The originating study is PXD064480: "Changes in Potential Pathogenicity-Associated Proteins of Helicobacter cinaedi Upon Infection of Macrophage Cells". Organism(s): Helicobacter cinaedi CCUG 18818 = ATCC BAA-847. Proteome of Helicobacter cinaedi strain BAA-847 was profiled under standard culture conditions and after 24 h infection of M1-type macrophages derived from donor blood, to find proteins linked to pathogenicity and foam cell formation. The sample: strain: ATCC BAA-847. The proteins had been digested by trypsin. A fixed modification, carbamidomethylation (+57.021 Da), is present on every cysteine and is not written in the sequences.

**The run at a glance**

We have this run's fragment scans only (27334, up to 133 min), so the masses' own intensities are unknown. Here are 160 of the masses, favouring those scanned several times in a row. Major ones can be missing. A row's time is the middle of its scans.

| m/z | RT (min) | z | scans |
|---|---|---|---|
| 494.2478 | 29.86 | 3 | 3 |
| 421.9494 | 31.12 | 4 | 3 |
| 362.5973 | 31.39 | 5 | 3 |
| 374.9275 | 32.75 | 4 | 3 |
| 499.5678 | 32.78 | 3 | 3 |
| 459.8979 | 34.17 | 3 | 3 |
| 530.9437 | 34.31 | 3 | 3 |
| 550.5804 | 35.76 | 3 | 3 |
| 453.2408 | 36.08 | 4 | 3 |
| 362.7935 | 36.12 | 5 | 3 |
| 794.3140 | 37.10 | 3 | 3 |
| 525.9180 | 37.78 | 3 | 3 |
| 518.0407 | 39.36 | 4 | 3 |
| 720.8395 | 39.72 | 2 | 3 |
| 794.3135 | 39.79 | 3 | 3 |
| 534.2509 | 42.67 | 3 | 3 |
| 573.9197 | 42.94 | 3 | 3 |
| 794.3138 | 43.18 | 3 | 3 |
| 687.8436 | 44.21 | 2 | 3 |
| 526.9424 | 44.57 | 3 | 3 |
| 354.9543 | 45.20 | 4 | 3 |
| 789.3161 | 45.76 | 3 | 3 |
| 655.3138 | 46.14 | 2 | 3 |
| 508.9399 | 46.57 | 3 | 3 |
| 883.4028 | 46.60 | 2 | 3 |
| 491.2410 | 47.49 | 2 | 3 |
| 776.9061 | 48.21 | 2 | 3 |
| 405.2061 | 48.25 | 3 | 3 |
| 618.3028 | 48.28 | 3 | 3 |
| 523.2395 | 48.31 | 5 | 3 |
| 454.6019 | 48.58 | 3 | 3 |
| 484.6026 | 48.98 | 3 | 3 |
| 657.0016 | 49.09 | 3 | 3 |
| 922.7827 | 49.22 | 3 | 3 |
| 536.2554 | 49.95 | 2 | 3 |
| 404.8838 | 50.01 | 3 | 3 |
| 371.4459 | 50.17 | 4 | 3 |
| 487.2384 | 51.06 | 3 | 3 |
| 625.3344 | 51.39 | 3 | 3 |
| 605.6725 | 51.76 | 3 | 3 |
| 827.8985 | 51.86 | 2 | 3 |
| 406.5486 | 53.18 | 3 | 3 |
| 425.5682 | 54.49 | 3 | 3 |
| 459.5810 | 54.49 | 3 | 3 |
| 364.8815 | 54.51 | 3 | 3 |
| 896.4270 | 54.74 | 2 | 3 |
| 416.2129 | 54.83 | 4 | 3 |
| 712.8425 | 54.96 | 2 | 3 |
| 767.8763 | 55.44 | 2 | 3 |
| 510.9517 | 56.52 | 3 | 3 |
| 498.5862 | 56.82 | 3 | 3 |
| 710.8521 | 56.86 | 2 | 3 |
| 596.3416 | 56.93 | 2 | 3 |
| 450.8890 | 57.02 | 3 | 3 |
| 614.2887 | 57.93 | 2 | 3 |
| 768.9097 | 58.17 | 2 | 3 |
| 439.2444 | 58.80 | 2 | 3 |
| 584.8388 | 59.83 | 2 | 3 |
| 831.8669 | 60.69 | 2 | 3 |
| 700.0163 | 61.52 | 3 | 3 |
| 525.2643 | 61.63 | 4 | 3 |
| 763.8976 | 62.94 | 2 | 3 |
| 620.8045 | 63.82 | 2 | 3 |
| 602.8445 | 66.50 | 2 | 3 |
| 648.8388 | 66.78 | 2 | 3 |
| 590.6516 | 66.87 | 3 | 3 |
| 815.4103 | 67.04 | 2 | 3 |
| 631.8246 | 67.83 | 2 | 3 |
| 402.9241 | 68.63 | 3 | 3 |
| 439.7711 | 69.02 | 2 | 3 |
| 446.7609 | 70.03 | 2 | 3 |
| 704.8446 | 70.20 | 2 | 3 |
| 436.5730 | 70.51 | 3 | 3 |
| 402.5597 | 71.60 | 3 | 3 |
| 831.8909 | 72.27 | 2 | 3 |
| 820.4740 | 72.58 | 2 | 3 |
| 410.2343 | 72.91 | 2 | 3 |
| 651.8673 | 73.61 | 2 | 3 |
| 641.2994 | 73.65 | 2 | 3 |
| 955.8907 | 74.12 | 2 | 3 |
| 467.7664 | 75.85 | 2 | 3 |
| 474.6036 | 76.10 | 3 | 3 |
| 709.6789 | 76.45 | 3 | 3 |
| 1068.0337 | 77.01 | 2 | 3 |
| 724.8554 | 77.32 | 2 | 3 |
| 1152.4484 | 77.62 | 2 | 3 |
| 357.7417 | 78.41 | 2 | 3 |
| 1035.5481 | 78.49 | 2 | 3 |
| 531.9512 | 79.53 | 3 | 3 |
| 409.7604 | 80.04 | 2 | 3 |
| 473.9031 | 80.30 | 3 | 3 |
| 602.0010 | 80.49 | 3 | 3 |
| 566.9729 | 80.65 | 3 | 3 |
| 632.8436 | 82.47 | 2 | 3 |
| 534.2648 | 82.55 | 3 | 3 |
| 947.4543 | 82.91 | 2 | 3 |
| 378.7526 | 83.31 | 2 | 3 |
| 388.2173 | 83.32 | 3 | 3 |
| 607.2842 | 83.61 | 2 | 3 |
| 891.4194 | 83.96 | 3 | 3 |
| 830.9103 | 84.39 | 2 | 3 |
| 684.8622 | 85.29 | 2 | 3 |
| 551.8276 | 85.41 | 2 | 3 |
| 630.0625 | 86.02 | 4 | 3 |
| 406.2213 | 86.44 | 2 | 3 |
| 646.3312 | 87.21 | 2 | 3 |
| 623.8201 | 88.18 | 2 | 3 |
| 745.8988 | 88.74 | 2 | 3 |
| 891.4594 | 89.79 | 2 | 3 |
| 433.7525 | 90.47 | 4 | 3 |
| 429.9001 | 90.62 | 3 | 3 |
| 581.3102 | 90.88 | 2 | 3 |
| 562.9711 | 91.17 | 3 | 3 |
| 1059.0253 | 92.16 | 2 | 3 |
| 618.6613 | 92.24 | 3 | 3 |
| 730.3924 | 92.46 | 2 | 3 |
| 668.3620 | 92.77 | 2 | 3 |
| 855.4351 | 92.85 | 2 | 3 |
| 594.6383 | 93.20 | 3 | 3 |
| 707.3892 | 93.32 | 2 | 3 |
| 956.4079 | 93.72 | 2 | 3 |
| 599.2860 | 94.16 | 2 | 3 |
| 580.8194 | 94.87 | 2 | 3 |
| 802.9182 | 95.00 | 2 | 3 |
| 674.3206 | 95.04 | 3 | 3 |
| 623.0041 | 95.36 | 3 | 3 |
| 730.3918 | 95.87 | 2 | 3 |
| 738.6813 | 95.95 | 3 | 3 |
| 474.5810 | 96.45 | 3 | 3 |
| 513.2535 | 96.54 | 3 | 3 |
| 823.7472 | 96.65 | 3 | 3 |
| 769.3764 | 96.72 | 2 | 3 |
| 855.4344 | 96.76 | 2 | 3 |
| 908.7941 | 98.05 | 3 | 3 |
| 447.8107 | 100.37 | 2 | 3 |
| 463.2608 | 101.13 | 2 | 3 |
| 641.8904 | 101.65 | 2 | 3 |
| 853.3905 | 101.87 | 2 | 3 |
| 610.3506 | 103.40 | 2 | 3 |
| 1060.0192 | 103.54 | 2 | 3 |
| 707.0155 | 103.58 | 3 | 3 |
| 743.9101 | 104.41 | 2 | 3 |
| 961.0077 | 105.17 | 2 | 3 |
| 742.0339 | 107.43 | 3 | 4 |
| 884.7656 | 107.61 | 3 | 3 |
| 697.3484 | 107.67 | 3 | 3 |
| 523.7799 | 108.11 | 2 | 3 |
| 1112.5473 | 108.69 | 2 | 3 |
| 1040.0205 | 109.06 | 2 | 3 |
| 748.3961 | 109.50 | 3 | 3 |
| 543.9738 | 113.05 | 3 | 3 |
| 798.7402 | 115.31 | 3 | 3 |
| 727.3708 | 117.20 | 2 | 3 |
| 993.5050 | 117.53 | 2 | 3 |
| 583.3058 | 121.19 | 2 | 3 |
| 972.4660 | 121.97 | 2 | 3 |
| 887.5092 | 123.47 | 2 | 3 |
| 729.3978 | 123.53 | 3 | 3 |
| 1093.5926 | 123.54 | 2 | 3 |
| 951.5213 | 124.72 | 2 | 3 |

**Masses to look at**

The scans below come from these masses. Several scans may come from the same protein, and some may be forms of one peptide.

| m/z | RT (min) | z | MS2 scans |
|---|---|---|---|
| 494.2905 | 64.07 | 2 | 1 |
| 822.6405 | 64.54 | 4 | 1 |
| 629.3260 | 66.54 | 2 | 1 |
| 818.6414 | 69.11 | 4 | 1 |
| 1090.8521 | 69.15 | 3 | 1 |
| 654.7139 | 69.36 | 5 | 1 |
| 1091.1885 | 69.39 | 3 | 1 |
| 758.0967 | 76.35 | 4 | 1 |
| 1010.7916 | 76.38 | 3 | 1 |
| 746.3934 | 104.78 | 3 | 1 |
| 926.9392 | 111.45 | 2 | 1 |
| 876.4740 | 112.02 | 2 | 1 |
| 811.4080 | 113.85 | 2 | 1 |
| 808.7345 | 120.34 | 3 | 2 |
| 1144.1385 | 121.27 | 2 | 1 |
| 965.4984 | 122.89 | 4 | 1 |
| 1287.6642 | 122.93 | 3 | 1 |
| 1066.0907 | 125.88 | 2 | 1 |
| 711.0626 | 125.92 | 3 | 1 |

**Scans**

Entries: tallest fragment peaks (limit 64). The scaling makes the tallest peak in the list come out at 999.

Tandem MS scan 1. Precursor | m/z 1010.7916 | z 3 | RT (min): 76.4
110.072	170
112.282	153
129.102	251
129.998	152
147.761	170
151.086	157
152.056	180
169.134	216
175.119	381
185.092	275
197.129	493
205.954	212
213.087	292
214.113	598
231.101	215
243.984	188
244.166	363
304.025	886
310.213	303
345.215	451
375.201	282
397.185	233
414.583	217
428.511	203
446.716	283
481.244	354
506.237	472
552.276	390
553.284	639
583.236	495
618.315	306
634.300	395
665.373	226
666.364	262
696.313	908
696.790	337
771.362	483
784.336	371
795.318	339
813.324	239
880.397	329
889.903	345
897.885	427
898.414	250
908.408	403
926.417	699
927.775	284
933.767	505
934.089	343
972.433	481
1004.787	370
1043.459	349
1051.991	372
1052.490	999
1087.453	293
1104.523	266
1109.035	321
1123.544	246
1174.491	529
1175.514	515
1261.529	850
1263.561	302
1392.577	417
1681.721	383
Annotation:
- 175.12: y1+
- 375.20: y3+
- 506.24: y4+
- 634.30: y5+
- 771.36: y6+
- 972.43: y8+
- 1087.45: y9+
- 1174.49: y10+
- 1261.53: y11+
- 1392.58: y12+
- 696.79: y12++
- 1051.99: y19++
- 231.10: b2+
- 813.32: b7+
- 926.42: b8+
- 618.32: b11++
- 1043.46: y19-NH3++
- 213.09: b2-H2O+
- 795.32: b7-H2O+
- 908.41: b8-H2O+
- 1104.52: b10-H2O+
- 898.41: a8+
- 310.21: internal IPV
- 583.24: internal PSTCH
- 696.31: internal PSTCHI
- 110.07: imm. H
- 1052.49: y19++ M+1
Peptide call: ETPSTCHIPVIINSSMSSDSNHQMAER picked at isotope +2 (85%); or ETPSTCHIPVIIN(deam)SSMSSDSNHQMAER picked at isotope +1 (15%)
Deamidation and a 13C precursor both add about 1 Da.
From: CheW-like protein (HCCG_01318, A0ABN0BB96)

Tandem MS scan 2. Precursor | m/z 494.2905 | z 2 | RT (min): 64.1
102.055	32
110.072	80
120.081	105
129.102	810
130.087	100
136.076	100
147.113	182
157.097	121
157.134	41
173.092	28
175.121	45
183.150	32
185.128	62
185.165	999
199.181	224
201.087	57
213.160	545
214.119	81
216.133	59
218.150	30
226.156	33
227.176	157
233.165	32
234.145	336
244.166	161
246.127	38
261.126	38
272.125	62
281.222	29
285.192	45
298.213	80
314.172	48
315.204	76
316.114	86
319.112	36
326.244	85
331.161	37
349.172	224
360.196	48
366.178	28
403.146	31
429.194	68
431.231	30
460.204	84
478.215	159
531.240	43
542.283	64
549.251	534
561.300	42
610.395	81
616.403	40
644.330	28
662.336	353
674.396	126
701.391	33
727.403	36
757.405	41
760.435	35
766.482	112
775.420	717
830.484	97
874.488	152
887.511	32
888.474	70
Annotation:
- 147.11: y1+
- 234.15: y2+
- 349.17: y3+
- 478.22: y4+
- 549.25: y5+
- 662.34: y6+
- 775.42: y7+
- 874.49: y8+
- 213.16: b2+
- 326.24: b3+
- 129.10: y1-H2O+
- 130.09: y1-NH3+
- 216.13: y2-H2O+
- 331.16: y3-H2O+
- 460.20: y4-H2O+
- 531.24: y5-H2O+
- 644.33: y6-H2O+
- 757.41: y7-H2O+
- 185.17: a2+
- 157.13: internal LA-CO
- 173.09: internal AE-CO
- 185.13: internal LA
- 199.18: internal LL-CO
- 201.09: internal AE
- 227.18: internal LL
- 298.21: internal LLA
- 314.17: internal LAE
- 316.11: internal AED
- 403.15: internal AEDS
- 102.06: imm. E
Peptide call: IVLLAEDSK (99%)
From: CheW-like protein (HCCG_01318, A0ABN0BB96)

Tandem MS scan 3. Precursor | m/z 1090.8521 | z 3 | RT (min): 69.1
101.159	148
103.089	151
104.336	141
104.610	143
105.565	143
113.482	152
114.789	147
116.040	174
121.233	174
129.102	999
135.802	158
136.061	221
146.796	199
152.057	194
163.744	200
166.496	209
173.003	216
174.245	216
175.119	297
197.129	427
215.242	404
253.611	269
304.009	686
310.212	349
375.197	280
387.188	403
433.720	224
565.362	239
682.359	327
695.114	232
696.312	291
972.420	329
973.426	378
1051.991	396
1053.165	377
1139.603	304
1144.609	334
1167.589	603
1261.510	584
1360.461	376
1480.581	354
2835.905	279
Annotation:
- 175.12: y1+
- 375.20: y3+
- 972.42: y8+
- 1261.51: y11+
- 1051.99: y19++
- 1167.59: b10+
- 682.36: b12++
- 310.21: internal IPV
- 387.19: internal TPST
- 696.31: internal PSTCHI
- 973.43: y8+ M+1
Peptide call: IKETPSTCHIPVIINSSMSSDSNHQMAER picked at isotope +1 (60%)
From: CheW-like protein (HCCG_01318, A0ABN0BB96), if the peptide is right

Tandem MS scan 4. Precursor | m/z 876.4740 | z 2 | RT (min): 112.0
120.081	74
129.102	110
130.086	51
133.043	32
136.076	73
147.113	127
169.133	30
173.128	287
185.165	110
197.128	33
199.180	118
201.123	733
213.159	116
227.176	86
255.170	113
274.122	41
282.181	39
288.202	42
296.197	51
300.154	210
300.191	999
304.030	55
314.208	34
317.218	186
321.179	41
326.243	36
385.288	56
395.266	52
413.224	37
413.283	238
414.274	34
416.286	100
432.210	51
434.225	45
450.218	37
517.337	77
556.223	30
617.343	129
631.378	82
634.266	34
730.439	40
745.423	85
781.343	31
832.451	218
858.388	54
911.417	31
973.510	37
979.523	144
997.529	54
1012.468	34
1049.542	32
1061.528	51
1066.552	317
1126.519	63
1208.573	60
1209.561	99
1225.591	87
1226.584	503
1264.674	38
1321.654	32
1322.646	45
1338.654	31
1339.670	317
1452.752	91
Annotation:
- 147.11: y1+
- 317.22: y3+
- 416.29: y4+
- 517.34: y5+
- 631.38: y6+
- 745.42: y7+
- 832.45: y8+
- 979.52: y9+
- 1066.55: y10+
- 1226.58: y11+
- 1339.67: y12+
- 1452.75: y13+
- 201.12: b2+
- 300.19: b3+
- 129.10: y1-H2O+
- 130.09: y1-NH3+
- 1208.57: y11-H2O+
- 1209.56: y11-NH3+
- 1321.65: y12-H2O+
- 1322.65: y12-NH3+
- 282.18: b3-H2O+
- 395.27: b4-H2O+
- 173.13: a2+
- 185.17: internal LV-CO
- 199.18: internal II-CO
- 213.16: internal LV
- 227.18: internal II
- 274.12: internal IC
- 326.24: internal LVI
- 120.08: imm. F
- 133.04: imm. C(cam)
Peptide call: SLVIICSFSNNTVGLK (99%)
From: CheW-like protein (HCCG_01318, A0ABN0BB96)

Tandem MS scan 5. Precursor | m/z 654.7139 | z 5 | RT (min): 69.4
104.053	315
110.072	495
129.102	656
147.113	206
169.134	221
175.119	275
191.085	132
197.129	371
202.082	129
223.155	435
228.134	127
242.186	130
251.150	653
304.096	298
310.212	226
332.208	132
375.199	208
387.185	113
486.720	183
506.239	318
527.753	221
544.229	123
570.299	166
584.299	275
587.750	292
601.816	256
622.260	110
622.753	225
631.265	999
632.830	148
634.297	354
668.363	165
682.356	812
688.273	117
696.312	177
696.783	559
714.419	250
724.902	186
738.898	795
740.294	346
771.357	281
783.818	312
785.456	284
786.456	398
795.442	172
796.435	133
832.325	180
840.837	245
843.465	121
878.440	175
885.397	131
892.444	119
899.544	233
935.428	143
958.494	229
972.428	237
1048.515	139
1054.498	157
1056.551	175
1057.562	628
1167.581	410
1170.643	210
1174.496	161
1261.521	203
Annotation:
- 175.12: y1+
- 375.20: y3+
- 506.24: y4+
- 634.30: y5+
- 771.36: y6+
- 885.40: y7+
- 972.43: y8+
- 486.72: y8++
- 544.23: y9++
- 1174.50: y10+
- 587.75: y10++
- 1261.52: y11+
- 631.27: y11++
- 696.78: y12++
- 740.29: y13++
- 783.82: y14++
- 840.84: y15++
- 242.19: b2+
- 1054.50: b9+
- 527.75: b9++
- 1167.58: b10+
- 584.30: b10++
- 682.36: b12++
- 738.90: b13++
- 795.44: b14++
- 622.26: y11-H2O++
- 622.75: y11-NH3++
- 688.27: y12-NH3++
- 832.33: y15-NH3++
- 169.13: internal PV-CO
- 197.13: internal PV
- 202.08: internal NS
- 223.16: internal HI-CO
- 228.13: internal IN
- 251.15: internal HI
- 310.21: internal IPV
- 387.19: internal TPST
- 696.31: internal PSTCHI
- 104.05: imm. M
- 110.07: imm. H
Peptide call: IKETPSTCHIPVIINSSMSSDSNHQMAER (98%)
From: CheW-like protein (HCCG_01318, A0ABN0BB96)

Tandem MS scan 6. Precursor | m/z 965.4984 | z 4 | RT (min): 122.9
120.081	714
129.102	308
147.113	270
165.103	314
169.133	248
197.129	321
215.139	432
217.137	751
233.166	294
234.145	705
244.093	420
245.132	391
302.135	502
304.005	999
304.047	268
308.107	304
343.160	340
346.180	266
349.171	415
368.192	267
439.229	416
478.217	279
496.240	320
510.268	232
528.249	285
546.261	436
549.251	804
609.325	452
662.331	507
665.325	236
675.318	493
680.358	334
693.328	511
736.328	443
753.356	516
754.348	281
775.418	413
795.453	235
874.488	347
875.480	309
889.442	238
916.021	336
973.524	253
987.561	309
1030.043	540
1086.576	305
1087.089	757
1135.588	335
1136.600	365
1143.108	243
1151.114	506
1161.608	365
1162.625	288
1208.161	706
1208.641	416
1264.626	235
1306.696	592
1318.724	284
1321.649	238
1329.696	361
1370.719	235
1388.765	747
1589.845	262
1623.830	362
Relative to scan 2, this peptide measures about 2871.40 Da heavier. The peaks in common include that scan's y1+, y2+, y3+, y4+, y5+, y6+, y7+ and y8+.
Annotation:
- 147.11: y1+
- 234.15: y2+
- 349.17: y3+
- 478.22: y4+
- 549.25: y5+
- 662.33: y6+
- 775.42: y7+
- 874.49: y8+
- 987.56: y9+
- 1388.77: y13+
- 1030.04: y19++
- 1151.11: y21++
- 245.13: b2+
- 346.18: b3+
- 546.26: b5+
- 693.33: b6+
- 889.44: b8+
- 129.10: y1-H2O+
- 528.25: b5-H2O+
- 675.32: b6-H2O+
- 217.14: a2+
- 302.14: internal TEA
- 343.16: internal IND
- 368.19: internal PVGN
- 439.23: internal PVGNA
- 510.27: internal PVGNAA
- 120.08: imm. F
Peptide call: MLTEAFPVGNAANELEINDLQSIASDKIVLLAEDSK (99%)
From: CheW-like protein (HCCG_01318, A0ABN0BB96)

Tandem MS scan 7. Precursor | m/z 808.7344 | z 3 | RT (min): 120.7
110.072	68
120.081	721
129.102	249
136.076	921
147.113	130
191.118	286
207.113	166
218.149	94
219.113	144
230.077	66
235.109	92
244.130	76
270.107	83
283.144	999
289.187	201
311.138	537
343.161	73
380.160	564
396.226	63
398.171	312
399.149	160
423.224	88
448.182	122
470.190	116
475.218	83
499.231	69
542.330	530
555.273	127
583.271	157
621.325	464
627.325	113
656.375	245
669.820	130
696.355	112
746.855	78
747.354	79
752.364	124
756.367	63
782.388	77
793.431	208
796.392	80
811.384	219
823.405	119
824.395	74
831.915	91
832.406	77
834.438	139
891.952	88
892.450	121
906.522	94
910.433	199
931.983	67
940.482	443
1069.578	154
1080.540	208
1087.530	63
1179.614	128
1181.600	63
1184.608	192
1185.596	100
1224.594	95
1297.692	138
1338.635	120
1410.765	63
Annotation:
- 147.11: y1+
- 218.15: y2+
- 289.19: y3+
- 542.33: y6+
- 656.38: y7+
- 793.43: y8+
- 906.52: y9+
- 1069.58: y10+
- 1184.61: y11+
- 1297.69: y12+
- 1410.77: y13+
- 834.44: y16++
- 891.95: y17++
- 940.48: y18++
- 311.14: b2+
- 398.17: b3+
- 129.10: y1-H2O+
- 380.16: b3-H2O+
- 283.14: a2+
- 207.11: internal FS-CO
- 235.11: internal FS
- 270.11: internal PN(deam)G
- 396.23: internal PGVAA
- 399.15: internal PN(deam)GE
- 470.19: internal PN(deam)GEA
- 583.27: internal PN(deam)GEAL
- 110.07: imm. H
- 120.08: imm. F
- 136.08: imm. Y
- 892.45: y17++ M+1
Peptide call: YFSFPN(deam)GEALLDYLHNPGVAAK (90%)
From: CheW-like protein (HCCG_01318, A0ABN0BB96)

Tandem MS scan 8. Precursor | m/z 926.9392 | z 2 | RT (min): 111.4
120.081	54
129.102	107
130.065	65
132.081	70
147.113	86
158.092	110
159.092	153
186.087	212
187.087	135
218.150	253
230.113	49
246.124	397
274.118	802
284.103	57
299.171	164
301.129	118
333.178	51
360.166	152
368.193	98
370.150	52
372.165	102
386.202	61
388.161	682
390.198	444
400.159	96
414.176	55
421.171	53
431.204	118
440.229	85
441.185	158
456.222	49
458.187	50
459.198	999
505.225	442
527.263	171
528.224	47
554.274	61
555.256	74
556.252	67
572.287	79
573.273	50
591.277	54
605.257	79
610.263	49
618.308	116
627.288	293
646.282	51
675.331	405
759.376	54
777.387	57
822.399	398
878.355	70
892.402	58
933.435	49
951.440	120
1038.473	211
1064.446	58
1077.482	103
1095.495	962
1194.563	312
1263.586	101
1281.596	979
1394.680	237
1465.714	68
Annotation:
- 147.11: y1+
- 218.15: y2+
- 333.18: y3+
- 390.20: y4+
- 505.23: y5+
- 618.31: y6+
- 675.33: y7+
- 822.40: y8+
- 951.44: y9+
- 1038.47: y10+
- 1095.50: y11+
- 1194.56: y12+
- 1281.60: y13+
- 1394.68: y14+
- 1465.71: y15+
- 274.12: b2+
- 388.16: b3+
- 459.20: b4+
- 572.29: b5+
- 129.10: y1-H2O+
- 933.44: y9-H2O+
- 1077.48: y11-H2O+
- 1263.59: y13-H2O+
- 370.15: b3-H2O+
- 441.19: b4-H2O+
- 554.27: b5-H2O+
- 555.26: b5-NH3+
- 246.12: a2+
- 360.17: a3+
- 431.20: a4+
- 158.09: internal NA-CO
- 186.09: internal NA
- 299.17: internal NAI
- 301.13: internal WN
- 372.17: internal WNA
- 386.20: internal NAIS
- 421.17: internal GSEF
- 120.08: imm. F
- 159.09: imm. W
Peptide call: SWNAISVGSEFGIDGDAK (99%)
From: CheW-like protein (HCCG_01318, A0ABN0BB96)

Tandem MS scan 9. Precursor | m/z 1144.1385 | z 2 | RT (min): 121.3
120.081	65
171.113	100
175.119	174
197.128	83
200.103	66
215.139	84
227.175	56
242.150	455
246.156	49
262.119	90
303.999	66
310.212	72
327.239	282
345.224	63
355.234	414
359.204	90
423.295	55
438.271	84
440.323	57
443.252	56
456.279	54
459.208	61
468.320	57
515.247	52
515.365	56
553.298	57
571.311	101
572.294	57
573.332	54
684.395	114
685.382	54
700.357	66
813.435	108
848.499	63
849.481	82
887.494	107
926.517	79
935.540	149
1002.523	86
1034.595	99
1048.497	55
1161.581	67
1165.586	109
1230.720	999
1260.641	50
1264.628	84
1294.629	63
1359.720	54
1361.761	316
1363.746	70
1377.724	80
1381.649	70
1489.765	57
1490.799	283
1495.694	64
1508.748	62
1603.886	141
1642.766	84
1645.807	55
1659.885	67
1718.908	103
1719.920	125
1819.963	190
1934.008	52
Annotation:
- 175.12: y1+
- 515.37: y4+
- 848.50: y7+
- 1034.60: y9+
- 1230.72: y11+
- 1361.76: y12+
- 1490.80: y13+
- 1603.89: y14+
- 1718.91: y15+
- 1819.96: y16+
- 171.11: b2+
- 242.15: b3+
- 355.23: b4+
- 468.32: b5+
- 684.40: b7+
- 926.52: b9+
- 327.24: a4+
- 440.32: a5+
- 197.13: internal PV
- 215.14: internal IT
- 227.18: internal II
- 443.25: internal IITD
- 459.21: internal TDLE
- 120.08: imm. F
- 1719.92: y15+ M+1
Peptide call: IGAIITDLEMPVVSGFEVLKR (99%)
From: CheW-like protein (HCCG_01318, A0ABN0BB96)

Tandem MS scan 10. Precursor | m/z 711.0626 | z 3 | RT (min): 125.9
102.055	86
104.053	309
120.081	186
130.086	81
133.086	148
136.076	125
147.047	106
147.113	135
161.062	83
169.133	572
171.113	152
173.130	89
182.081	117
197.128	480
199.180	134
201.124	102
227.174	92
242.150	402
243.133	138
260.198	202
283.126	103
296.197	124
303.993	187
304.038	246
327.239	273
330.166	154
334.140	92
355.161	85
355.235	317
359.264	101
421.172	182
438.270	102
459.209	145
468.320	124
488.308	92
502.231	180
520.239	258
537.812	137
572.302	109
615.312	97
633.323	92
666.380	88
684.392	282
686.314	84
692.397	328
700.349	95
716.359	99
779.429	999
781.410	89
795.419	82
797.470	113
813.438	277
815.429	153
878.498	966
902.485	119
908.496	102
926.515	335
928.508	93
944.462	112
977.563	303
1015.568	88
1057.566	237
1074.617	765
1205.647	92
Against scan 9, the neutral mass is about 156.10 Da lighter. Shared peaks include scan 9's b2+, b3+, b4+, b5+, b7+ and b9+. Shifted by that mass: scan 9's y4+ to 359.26 (y3+ here), y7+ to 692.40 (y6+ here), y9+ to 878.50 (y8+ here), y11+ to 1074.62 (y10+ here), y12+ to 1205.65 (y11+ here).
Annotation:
- 147.11: y1+
- 260.20: y2+
- 359.26: y3+
- 488.31: y4+
- 692.40: y6+
- 779.43: y7+
- 878.50: y8+
- 977.56: y9+
- 1074.62: y10+
- 537.81: y10++
- 1205.65: y11+
- 171.11: b2+
- 242.15: b3+
- 355.24: b4+
- 468.32: b5+
- 684.39: b7+
- 797.47: b8+
- 926.52: b9+
- 1057.57: b10+
- 130.09: y1-NH3+
- 666.38: b7-H2O+
- 908.50: b9-H2O+
- 327.24: a4+
- 169.13: internal PV-CO
- 197.13: internal PV
- 199.18: internal II-CO
- 227.17: internal II
- 243.13: internal LE
- 296.20: internal PVV
- 330.17: internal ITD
- 334.14: internal GFE
- 421.17: internal SGFE
- 459.21: internal TDLE
- 102.06: imm. E
- 104.05: imm. M
- 120.08: imm. F
Peptide call: IGAIITDLEMPVVSGFEVLK (99%)
From: CheW-like protein (HCCG_01318, A0ABN0BB96)

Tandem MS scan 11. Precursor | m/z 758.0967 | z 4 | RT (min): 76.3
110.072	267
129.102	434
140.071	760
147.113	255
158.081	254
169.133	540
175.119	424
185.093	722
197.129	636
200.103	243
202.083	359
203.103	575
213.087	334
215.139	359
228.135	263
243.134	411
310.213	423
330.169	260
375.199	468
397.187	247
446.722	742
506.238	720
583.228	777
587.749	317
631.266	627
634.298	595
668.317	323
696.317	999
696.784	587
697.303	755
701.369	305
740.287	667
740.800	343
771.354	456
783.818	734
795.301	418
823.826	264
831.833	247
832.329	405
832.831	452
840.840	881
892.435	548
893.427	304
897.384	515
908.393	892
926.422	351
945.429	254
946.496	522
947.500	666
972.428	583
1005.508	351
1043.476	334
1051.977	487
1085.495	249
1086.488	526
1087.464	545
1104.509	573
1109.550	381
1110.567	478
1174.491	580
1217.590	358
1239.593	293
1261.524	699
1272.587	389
Annotation:
- 175.12: y1+
- 375.20: y3+
- 506.24: y4+
- 634.30: y5+
- 771.35: y6+
- 972.43: y8+
- 1087.46: y9+
- 1174.49: y10+
- 587.75: y10++
- 1261.52: y11+
- 631.27: y11++
- 696.78: y12++
- 783.82: y14++
- 840.84: y15++
- 897.38: y16++
- 1051.98: y19++
- 831.83: y15-H2O++
- 832.33: y15-NH3++
- 1043.48: y19-NH3++
- 213.09: b2-H2O+
- 908.39: b8-H2O+
- 1104.51: b10-H2O+
- 1217.59: b11-H2O+
- 203.10: a2+
- 169.13: internal PV-CO
- 185.09: internal PS
- 197.13: internal PV
- 202.08: internal NS
- 228.14: internal IN
- 310.21: internal IPV
- 583.23: internal PSTCH
- 696.32: internal PSTCHI
- 110.07: imm. H
- 832.83: y15-NH3++ M+1
Peptide call: ETPSTCHIPVIINSSMSSDSNHQMAER picked at isotope +1 (99%)
From: CheW-like protein (HCCG_01318, A0ABN0BB96)

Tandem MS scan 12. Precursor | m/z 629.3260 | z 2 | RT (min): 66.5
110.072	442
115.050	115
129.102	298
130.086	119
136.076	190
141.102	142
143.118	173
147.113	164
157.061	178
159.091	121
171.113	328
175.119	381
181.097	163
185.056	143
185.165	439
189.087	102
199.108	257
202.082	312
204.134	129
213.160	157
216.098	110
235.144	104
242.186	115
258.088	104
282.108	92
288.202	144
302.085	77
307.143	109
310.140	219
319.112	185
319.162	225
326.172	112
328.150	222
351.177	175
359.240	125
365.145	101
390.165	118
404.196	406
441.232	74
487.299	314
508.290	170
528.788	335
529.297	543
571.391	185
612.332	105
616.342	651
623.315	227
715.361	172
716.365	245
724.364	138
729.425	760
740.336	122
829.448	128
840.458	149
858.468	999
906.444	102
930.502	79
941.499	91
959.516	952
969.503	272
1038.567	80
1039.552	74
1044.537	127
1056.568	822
Annotation:
- 175.12: y1+
- 288.20: y2+
- 359.24: y3+
- 487.30: y4+
- 616.34: y5+
- 729.43: y6+
- 858.47: y7+
- 959.52: y8+
- 1056.57: y9+
- 528.79: y9++
- 202.08: b2+
- 840.46: y7-H2O+
- 941.50: y8-H2O+
- 1038.57: y9-H2O+
- 1039.55: y9-NH3+
- 185.06: b2-NH3+
- 282.11: b3-NH3+
- 171.11: internal PT-CO
- 181.10: internal PT-H2O
- 199.11: internal PT
- 310.14: internal PTE-H2O
- 328.15: internal PTE
- 441.23: internal PTEI
Peptide call: SNPTEIEQALR (99%)
From: CheW-like protein (HCCG_01318, A0ABN0BB96)

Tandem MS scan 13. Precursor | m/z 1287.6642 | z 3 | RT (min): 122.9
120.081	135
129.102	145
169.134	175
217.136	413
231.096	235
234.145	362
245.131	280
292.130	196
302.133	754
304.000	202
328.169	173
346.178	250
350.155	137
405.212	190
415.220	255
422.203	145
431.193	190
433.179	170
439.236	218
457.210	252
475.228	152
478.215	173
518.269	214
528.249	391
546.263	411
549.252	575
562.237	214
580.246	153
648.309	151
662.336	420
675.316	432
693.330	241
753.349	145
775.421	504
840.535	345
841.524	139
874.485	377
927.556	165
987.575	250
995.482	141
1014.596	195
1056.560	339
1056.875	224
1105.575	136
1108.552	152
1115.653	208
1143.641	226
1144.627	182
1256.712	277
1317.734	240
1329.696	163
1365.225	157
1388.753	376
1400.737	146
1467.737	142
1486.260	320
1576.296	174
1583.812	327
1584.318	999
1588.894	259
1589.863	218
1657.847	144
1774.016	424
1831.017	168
Annotation:
- 234.15: y2+
- 478.22: y4+
- 549.25: y5+
- 662.34: y6+
- 775.42: y7+
- 874.49: y8+
- 987.58: y9+
- 1115.65: y10+
- 1317.73: y12+
- 1388.75: y13+
- 1588.89: y15+
- 1329.70: y24++
- 1365.23: y25++
- 1400.74: y26++
- 1486.26: y28++
- 1584.32: y30++
- 1657.85: y31++
- 245.13: b2+
- 346.18: b3+
- 475.23: b4+
- 546.26: b5+
- 693.33: b6+
- 129.10: y1-H2O+
- 231.10: y4-NH3++
- 328.17: b3-H2O+
- 457.21: b4-H2O+
- 528.25: b5-H2O+
- 675.32: b6-H2O+
- 217.14: a2+
- 302.13: internal TEA
- 415.22: internal LTEA
- 120.08: imm. F
Peptide call: MLTEAFPVGNAANELEIN(deam)DLQSIASDKIVLLAEDSK picked at isotope +1 (30%); or MLTEAFPVGNAAN(deam)ELEINDLQSIASDKIVLLAEDSK picked at isotope +1 (30%); or MLTEAFPVGNAANELEINDLQ(deam)SIASDKIVLLAEDSK picked at isotope +1 (25%)
From: CheW-like protein (HCCG_01318, A0ABN0BB96)

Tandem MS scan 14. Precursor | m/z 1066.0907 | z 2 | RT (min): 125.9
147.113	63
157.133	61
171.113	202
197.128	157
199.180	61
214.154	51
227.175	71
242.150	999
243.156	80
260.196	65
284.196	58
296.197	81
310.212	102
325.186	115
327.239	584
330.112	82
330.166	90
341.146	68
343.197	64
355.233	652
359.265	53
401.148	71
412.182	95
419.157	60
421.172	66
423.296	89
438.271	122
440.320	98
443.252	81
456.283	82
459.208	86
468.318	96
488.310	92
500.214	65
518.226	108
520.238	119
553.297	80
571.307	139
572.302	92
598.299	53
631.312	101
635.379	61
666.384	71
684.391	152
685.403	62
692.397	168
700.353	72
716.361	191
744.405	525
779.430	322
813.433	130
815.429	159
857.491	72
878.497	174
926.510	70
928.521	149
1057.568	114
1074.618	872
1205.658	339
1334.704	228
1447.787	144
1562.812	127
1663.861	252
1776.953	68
Same neutral mass as scan 10, in a different charge state and at about the same time. Shared peaks include that scan's y2+, y3+, y4+, y6+, y7+, y8+, y10+ and y11+.
Annotation:
- 147.11: y1+
- 260.20: y2+
- 359.27: y3+
- 488.31: y4+
- 635.38: y5+
- 692.40: y6+
- 779.43: y7+
- 878.50: y8+
- 1074.62: y10+
- 1205.66: y11+
- 1334.70: y12+
- 1447.79: y13+
- 1562.81: y14+
- 1663.86: y15+
- 1776.95: y16+
- 171.11: b2+
- 242.15: b3+
- 355.23: b4+
- 468.32: b5+
- 684.39: b7+
- 926.51: b9+
- 1057.57: b10+
- 666.38: b7-H2O+
- 214.15: a3+
- 327.24: a4+
- 440.32: a5+
- 197.13: internal PV
- 199.18: internal II-CO
- 227.18: internal II
- 296.20: internal PVV
- 330.17: internal ITD
- 343.20: internal VVSG
- 421.17: internal SGFE
- 443.25: internal IITD
- 459.21: internal TDLE
Peptide call: IGAIITDLEMPVVSGFEVLK (99%)
From: CheW-like protein (HCCG_01318, A0ABN0BB96)

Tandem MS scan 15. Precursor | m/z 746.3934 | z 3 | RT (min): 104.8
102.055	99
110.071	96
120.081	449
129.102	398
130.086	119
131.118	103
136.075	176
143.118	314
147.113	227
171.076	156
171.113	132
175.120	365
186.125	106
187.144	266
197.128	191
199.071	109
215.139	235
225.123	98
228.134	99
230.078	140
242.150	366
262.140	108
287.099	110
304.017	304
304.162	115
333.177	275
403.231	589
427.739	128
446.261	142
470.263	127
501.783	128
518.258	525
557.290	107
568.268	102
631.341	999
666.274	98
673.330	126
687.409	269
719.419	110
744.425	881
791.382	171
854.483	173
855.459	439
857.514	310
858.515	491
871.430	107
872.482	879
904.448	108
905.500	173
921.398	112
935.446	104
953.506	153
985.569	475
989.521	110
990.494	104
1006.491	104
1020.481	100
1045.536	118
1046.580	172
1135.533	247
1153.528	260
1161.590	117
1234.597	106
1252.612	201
Annotation:
- 175.12: y1+
- 304.16: y2+
- 403.23: y3+
- 518.26: y4+
- 631.34: y5+
- 744.43: y6+
- 872.48: y7+
- 985.57: y8+
- 215.14: b2+
- 1153.53: b11+
- 1252.61: b12+
- 855.46: y7-NH3+
- 427.74: y7-H2O++
- 197.13: b2-H2O+
- 470.26: b5-H2O+
- 1135.53: b11-H2O+
- 568.27: b11-H2O++
- 1234.60: b12-H2O+
- 187.14: a2+
- 242.15: internal IQ
- 102.06: imm. E
- 136.08: imm. Y
Peptide call: ITATTKYDDGSVIQILDVER (99%)
From: CheW-like protein (HCCG_01318, A0ABN0BB96)

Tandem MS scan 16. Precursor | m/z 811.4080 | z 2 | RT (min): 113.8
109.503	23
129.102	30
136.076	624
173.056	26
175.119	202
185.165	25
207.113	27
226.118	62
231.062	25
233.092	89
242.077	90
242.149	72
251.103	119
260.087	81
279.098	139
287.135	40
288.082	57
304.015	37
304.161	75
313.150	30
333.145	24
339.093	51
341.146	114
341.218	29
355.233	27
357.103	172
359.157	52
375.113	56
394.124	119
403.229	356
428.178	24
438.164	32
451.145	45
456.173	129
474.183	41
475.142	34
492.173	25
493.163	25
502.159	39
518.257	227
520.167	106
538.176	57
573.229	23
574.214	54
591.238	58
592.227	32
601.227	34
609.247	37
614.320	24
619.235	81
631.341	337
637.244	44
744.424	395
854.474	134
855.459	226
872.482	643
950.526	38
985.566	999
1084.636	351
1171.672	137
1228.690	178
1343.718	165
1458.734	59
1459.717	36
Compared with scan 15, this peptide measures about 615.36 Da lighter. Shared peaks include that scan's y1+, y2+, y3+, y4+, y5+, y6+, y7+ and y8+. Moved by the same mass: scan 15's b11+ to 538.18 (b5+ here), b12+ to 637.24 (b6+ here).
Annotation:
- 175.12: y1+
- 304.16: y2+
- 403.23: y3+
- 518.26: y4+
- 631.34: y5+
- 744.42: y6+
- 872.48: y7+
- 985.57: y8+
- 1084.64: y9+
- 1171.67: y10+
- 1228.69: y11+
- 1343.72: y12+
- 1458.73: y13+
- 279.10: b2+
- 394.12: b3+
- 451.15: b4+
- 538.18: b5+
- 637.24: b6+
- 287.14: y2-NH3+
- 614.32: y5-NH3+
- 854.47: y7-H2O+
- 855.46: y7-NH3+
- 520.17: b5-H2O+
- 619.24: b6-H2O+
- 251.10: a2+
- 609.25: a6+
- 173.06: internal DG
- 231.06: internal DD
- 242.08: internal DGS-H2O
- 242.15: internal IQ
- 260.09: internal DGS
- 288.08: internal DDG
- 341.22: internal VIQ
- 355.23: internal IQI
- 359.16: internal DGSV
- 375.11: internal DDGS
- 136.08: imm. Y
Peptide call: YDDGSVIQILDVER (99%)
From: CheW-like protein (HCCG_01318, A0ABN0BB96)

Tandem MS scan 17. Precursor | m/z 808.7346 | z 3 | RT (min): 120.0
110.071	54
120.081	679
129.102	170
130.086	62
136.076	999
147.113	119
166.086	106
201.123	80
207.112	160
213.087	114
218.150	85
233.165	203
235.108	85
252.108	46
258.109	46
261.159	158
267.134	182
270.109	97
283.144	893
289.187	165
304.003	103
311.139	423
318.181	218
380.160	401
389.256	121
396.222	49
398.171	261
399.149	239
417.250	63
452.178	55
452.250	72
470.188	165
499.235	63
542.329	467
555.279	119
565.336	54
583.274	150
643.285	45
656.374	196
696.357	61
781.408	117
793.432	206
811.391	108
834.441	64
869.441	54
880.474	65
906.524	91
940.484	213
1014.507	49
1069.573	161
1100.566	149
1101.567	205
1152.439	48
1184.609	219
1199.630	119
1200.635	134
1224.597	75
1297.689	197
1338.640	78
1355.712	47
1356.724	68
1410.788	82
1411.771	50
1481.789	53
The same precursor as scan 7. The peaks in common include scan 7's y7+, y8+, y9+, y10+, y11+, y12+, y16++ and y18++.
Annotation:
- 147.11: y1+
- 218.15: y2+
- 289.19: y3+
- 542.33: y6+
- 656.37: y7+
- 793.43: y8+
- 906.52: y9+
- 1069.57: y10+
- 1184.61: y11+
- 1297.69: y12+
- 834.44: y16++
- 940.48: y18++
- 311.14: b2+
- 398.17: b3+
- 129.10: y1-H2O+
- 130.09: y1-NH3+
- 201.12: y2-NH3+
- 380.16: b3-H2O+
- 283.14: a2+
- 207.11: internal FS-CO
- 213.09: internal PN(deam)
- 235.11: internal FS
- 252.11: internal HN
- 258.11: internal GEA
- 270.11: internal PN(deam)G
- 396.22: internal PGVAA
- 399.15: internal PN(deam)GE
- 470.19: internal PN(deam)GEA
- 583.27: internal PN(deam)GEAL
- 110.07: imm. H
- 120.08: imm. F
- 136.08: imm. Y
Peptide call: YFSFPN(deam)GEALLDYLHNPGVAAK (90%)
From: CheW-like protein (HCCG_01318, A0ABN0BB96)

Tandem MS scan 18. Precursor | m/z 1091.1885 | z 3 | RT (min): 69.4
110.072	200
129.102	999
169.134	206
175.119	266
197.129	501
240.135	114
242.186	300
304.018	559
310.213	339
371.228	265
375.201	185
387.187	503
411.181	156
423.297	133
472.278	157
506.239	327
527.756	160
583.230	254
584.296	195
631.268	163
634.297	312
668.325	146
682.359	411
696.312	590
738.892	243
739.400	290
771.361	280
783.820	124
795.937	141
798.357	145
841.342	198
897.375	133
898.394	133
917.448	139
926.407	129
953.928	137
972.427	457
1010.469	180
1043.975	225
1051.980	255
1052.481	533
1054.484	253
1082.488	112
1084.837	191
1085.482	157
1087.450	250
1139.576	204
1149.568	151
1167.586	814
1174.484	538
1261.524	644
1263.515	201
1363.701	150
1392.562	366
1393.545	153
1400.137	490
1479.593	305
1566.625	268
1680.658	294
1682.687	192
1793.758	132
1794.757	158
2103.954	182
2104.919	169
Annotation:
- 175.12: y1+
- 375.20: y3+
- 506.24: y4+
- 634.30: y5+
- 771.36: y6+
- 972.43: y8+
- 1087.45: y9+
- 1174.48: y10+
- 1261.52: y11+
- 631.27: y11++
- 1392.56: y12+
- 1479.59: y13+
- 1566.63: y14+
- 783.82: y14++
- 1680.66: y15+
- 1793.76: y16+
- 897.38: y16++
- 953.93: y17++
- 1051.98: y19++
- 242.19: b2+
- 371.23: b3+
- 472.28: b4+
- 917.45: b8+
- 1054.48: b9+
- 527.76: b9++
- 1167.59: b10+
- 584.30: b10++
- 1363.70: b12+
- 682.36: b12++
- 738.89: b13++
- 1149.57: b21++
- 739.40: b7-H2O+
- 1084.84: p-NH3+++
- 169.13: internal PV-CO
- 197.13: internal PV
- 310.21: internal IPV
- 387.19: internal TPST
- 411.18: internal CHI
- 423.30: internal IPVI
- 583.23: internal PSTCH
- 696.31: internal PSTCHI
- 110.07: imm. H
- 1052.48: y19++ M+1
- 1794.76: y16+ M+1
Peptide call: IKETPSTCHIPVIINSSMSSDSNHQMAER picked at isotope +2 (98%)
From: CheW-like protein (HCCG_01318, A0ABN0BB96)

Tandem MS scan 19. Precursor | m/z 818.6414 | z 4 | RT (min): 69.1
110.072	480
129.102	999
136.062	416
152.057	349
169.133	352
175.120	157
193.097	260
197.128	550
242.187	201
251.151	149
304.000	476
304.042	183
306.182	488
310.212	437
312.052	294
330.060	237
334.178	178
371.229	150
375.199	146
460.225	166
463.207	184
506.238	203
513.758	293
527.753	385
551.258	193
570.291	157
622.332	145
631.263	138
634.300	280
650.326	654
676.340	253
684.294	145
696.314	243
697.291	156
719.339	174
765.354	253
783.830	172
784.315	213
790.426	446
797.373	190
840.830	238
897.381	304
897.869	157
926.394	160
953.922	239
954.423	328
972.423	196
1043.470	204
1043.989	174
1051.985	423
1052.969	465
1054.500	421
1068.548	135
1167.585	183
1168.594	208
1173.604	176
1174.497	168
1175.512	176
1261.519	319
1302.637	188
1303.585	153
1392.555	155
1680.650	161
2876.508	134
Annotation:
- 175.12: y1+
- 375.20: y3+
- 506.24: y4+
- 634.30: y5+
- 972.42: y8+
- 1174.50: y10+
- 1261.52: y11+
- 631.26: y11++
- 1392.56: y12+
- 783.83: y14++
- 1680.65: y15+
- 840.83: y15++
- 897.38: y16++
- 953.92: y17++
- 1051.99: y19++
- 242.19: b2+
- 371.23: b3+
- 1054.50: b9+
- 527.75: b9++
- 1167.59: b10+
- 954.42: y8-H2O+
- 1043.47: y19-NH3++
- 310.21: internal IPV
- 696.31: internal PSTCHI
- 110.07: imm. H
- 1168.59: b10+ M+1
Peptide call: IKETPSTCHIPVIINSSMSSDSNHQMAER picked at isotope +2 (99%)
From: CheW-like protein (HCCG_01318, A0ABN0BB96)

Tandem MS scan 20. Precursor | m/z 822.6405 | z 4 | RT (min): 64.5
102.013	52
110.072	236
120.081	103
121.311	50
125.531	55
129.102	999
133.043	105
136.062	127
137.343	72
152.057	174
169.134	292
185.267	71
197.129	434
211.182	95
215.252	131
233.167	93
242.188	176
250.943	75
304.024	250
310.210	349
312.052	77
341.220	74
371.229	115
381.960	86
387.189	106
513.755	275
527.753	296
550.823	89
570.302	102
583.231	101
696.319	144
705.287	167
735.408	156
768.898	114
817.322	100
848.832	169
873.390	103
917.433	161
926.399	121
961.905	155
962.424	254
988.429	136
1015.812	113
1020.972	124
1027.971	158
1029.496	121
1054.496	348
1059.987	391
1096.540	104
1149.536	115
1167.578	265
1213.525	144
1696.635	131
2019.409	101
Annotation:
- 988.43: y8+
- 1696.64: y15+
- 848.83: y15++
- 961.91: y17++
- 1059.99: y19++
- 242.19: b2+
- 371.23: b3+
- 917.43: b8+
- 1054.50: b9+
- 527.75: b9++
- 1167.58: b10+
- 310.21: internal IPV
- 341.22: internal IIN
- 387.19: internal TPST
- 583.23: internal PSTCH
- 110.07: imm. H
- 133.04: imm. C(cam)
Peptide call: IKETPSTCHIPVIINSSMSSDSNHQM(ox)AER picked at isotope +2 (85%)
From: CheW-like protein (HCCG_01318, A0ABN0BB96)

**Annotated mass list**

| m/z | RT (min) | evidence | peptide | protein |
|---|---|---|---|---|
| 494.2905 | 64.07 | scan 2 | IVLLAEDSK | CheW-like protein (A0ABN0BB96) |
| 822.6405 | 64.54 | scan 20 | IKETPSTCHIPVIINSSMSSDSNHQM(ox)AER picked at isotope +2 | CheW-like protein (A0ABN0BB96) |
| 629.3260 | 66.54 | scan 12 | SNPTEIEQALR | CheW-like protein (A0ABN0BB96) |
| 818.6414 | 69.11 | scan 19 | IKETPSTCHIPVIINSSMSSDSNHQMAER picked at isotope +2 | CheW-like protein (A0ABN0BB96) |
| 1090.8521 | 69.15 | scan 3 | IKETPSTCHIPVIINSSMSSDSNHQMAER picked at isotope +1 (uncertain) | CheW-like protein (A0ABN0BB96), if the peptide is right |
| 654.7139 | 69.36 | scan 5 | IKETPSTCHIPVIINSSMSSDSNHQMAER | CheW-like protein (A0ABN0BB96) |
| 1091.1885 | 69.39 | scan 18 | IKETPSTCHIPVIINSSMSSDSNHQMAER picked at isotope +2 | CheW-like protein (A0ABN0BB96) |
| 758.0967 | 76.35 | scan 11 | ETPSTCHIPVIINSSMSSDSNHQMAER picked at isotope +1 | CheW-like protein (A0ABN0BB96) |
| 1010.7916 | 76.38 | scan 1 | ETPSTCHIPVIINSSMSSDSNHQMAER picked at isotope +2 | CheW-like protein (A0ABN0BB96) |
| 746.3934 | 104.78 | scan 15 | ITATTKYDDGSVIQILDVER | CheW-like protein (A0ABN0BB96) |
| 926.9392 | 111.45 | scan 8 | SWNAISVGSEFGIDGDAK | CheW-like protein (A0ABN0BB96) |
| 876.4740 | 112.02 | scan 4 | SLVIICSFSNNTVGLK | CheW-like protein (A0ABN0BB96) |
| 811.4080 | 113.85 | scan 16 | YDDGSVIQILDVER | CheW-like protein (A0ABN0BB96) |
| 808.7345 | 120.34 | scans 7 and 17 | YFSFPN(deam)GEALLDYLHNPGVAAK | CheW-like protein (A0ABN0BB96) |
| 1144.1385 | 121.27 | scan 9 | IGAIITDLEMPVVSGFEVLKR | CheW-like protein (A0ABN0BB96) |
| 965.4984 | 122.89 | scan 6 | MLTEAFPVGNAANELEINDLQSIASDKIVLLAEDSK | CheW-like protein (A0ABN0BB96) |
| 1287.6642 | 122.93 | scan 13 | MLTEAFPVGNAANELEIN(deam)DLQSIASDKIVLLAEDSK picked at isotope +1 (uncertain) | CheW-like protein (A0ABN0BB96) |
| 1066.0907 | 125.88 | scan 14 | IGAIITDLEMPVVSGFEVLK | CheW-like protein (A0ABN0BB96) |
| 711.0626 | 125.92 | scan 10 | IGAIITDLEMPVVSGFEVLK | CheW-like protein (A0ABN0BB96) |

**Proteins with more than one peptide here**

- Scans 1, 2, 4, 5, 6, 7, 8, 9, 10, 11, 12, 13, 14, 15, 16, 17, 18, 19 and 20: 12 peptides of CheW-like protein (HCCG_01318, A0ABN0BB96). These scans cover residues 107-122, 133-206, 223-294 and 304-314 of its 322 residues. Scan 3 may belong here too.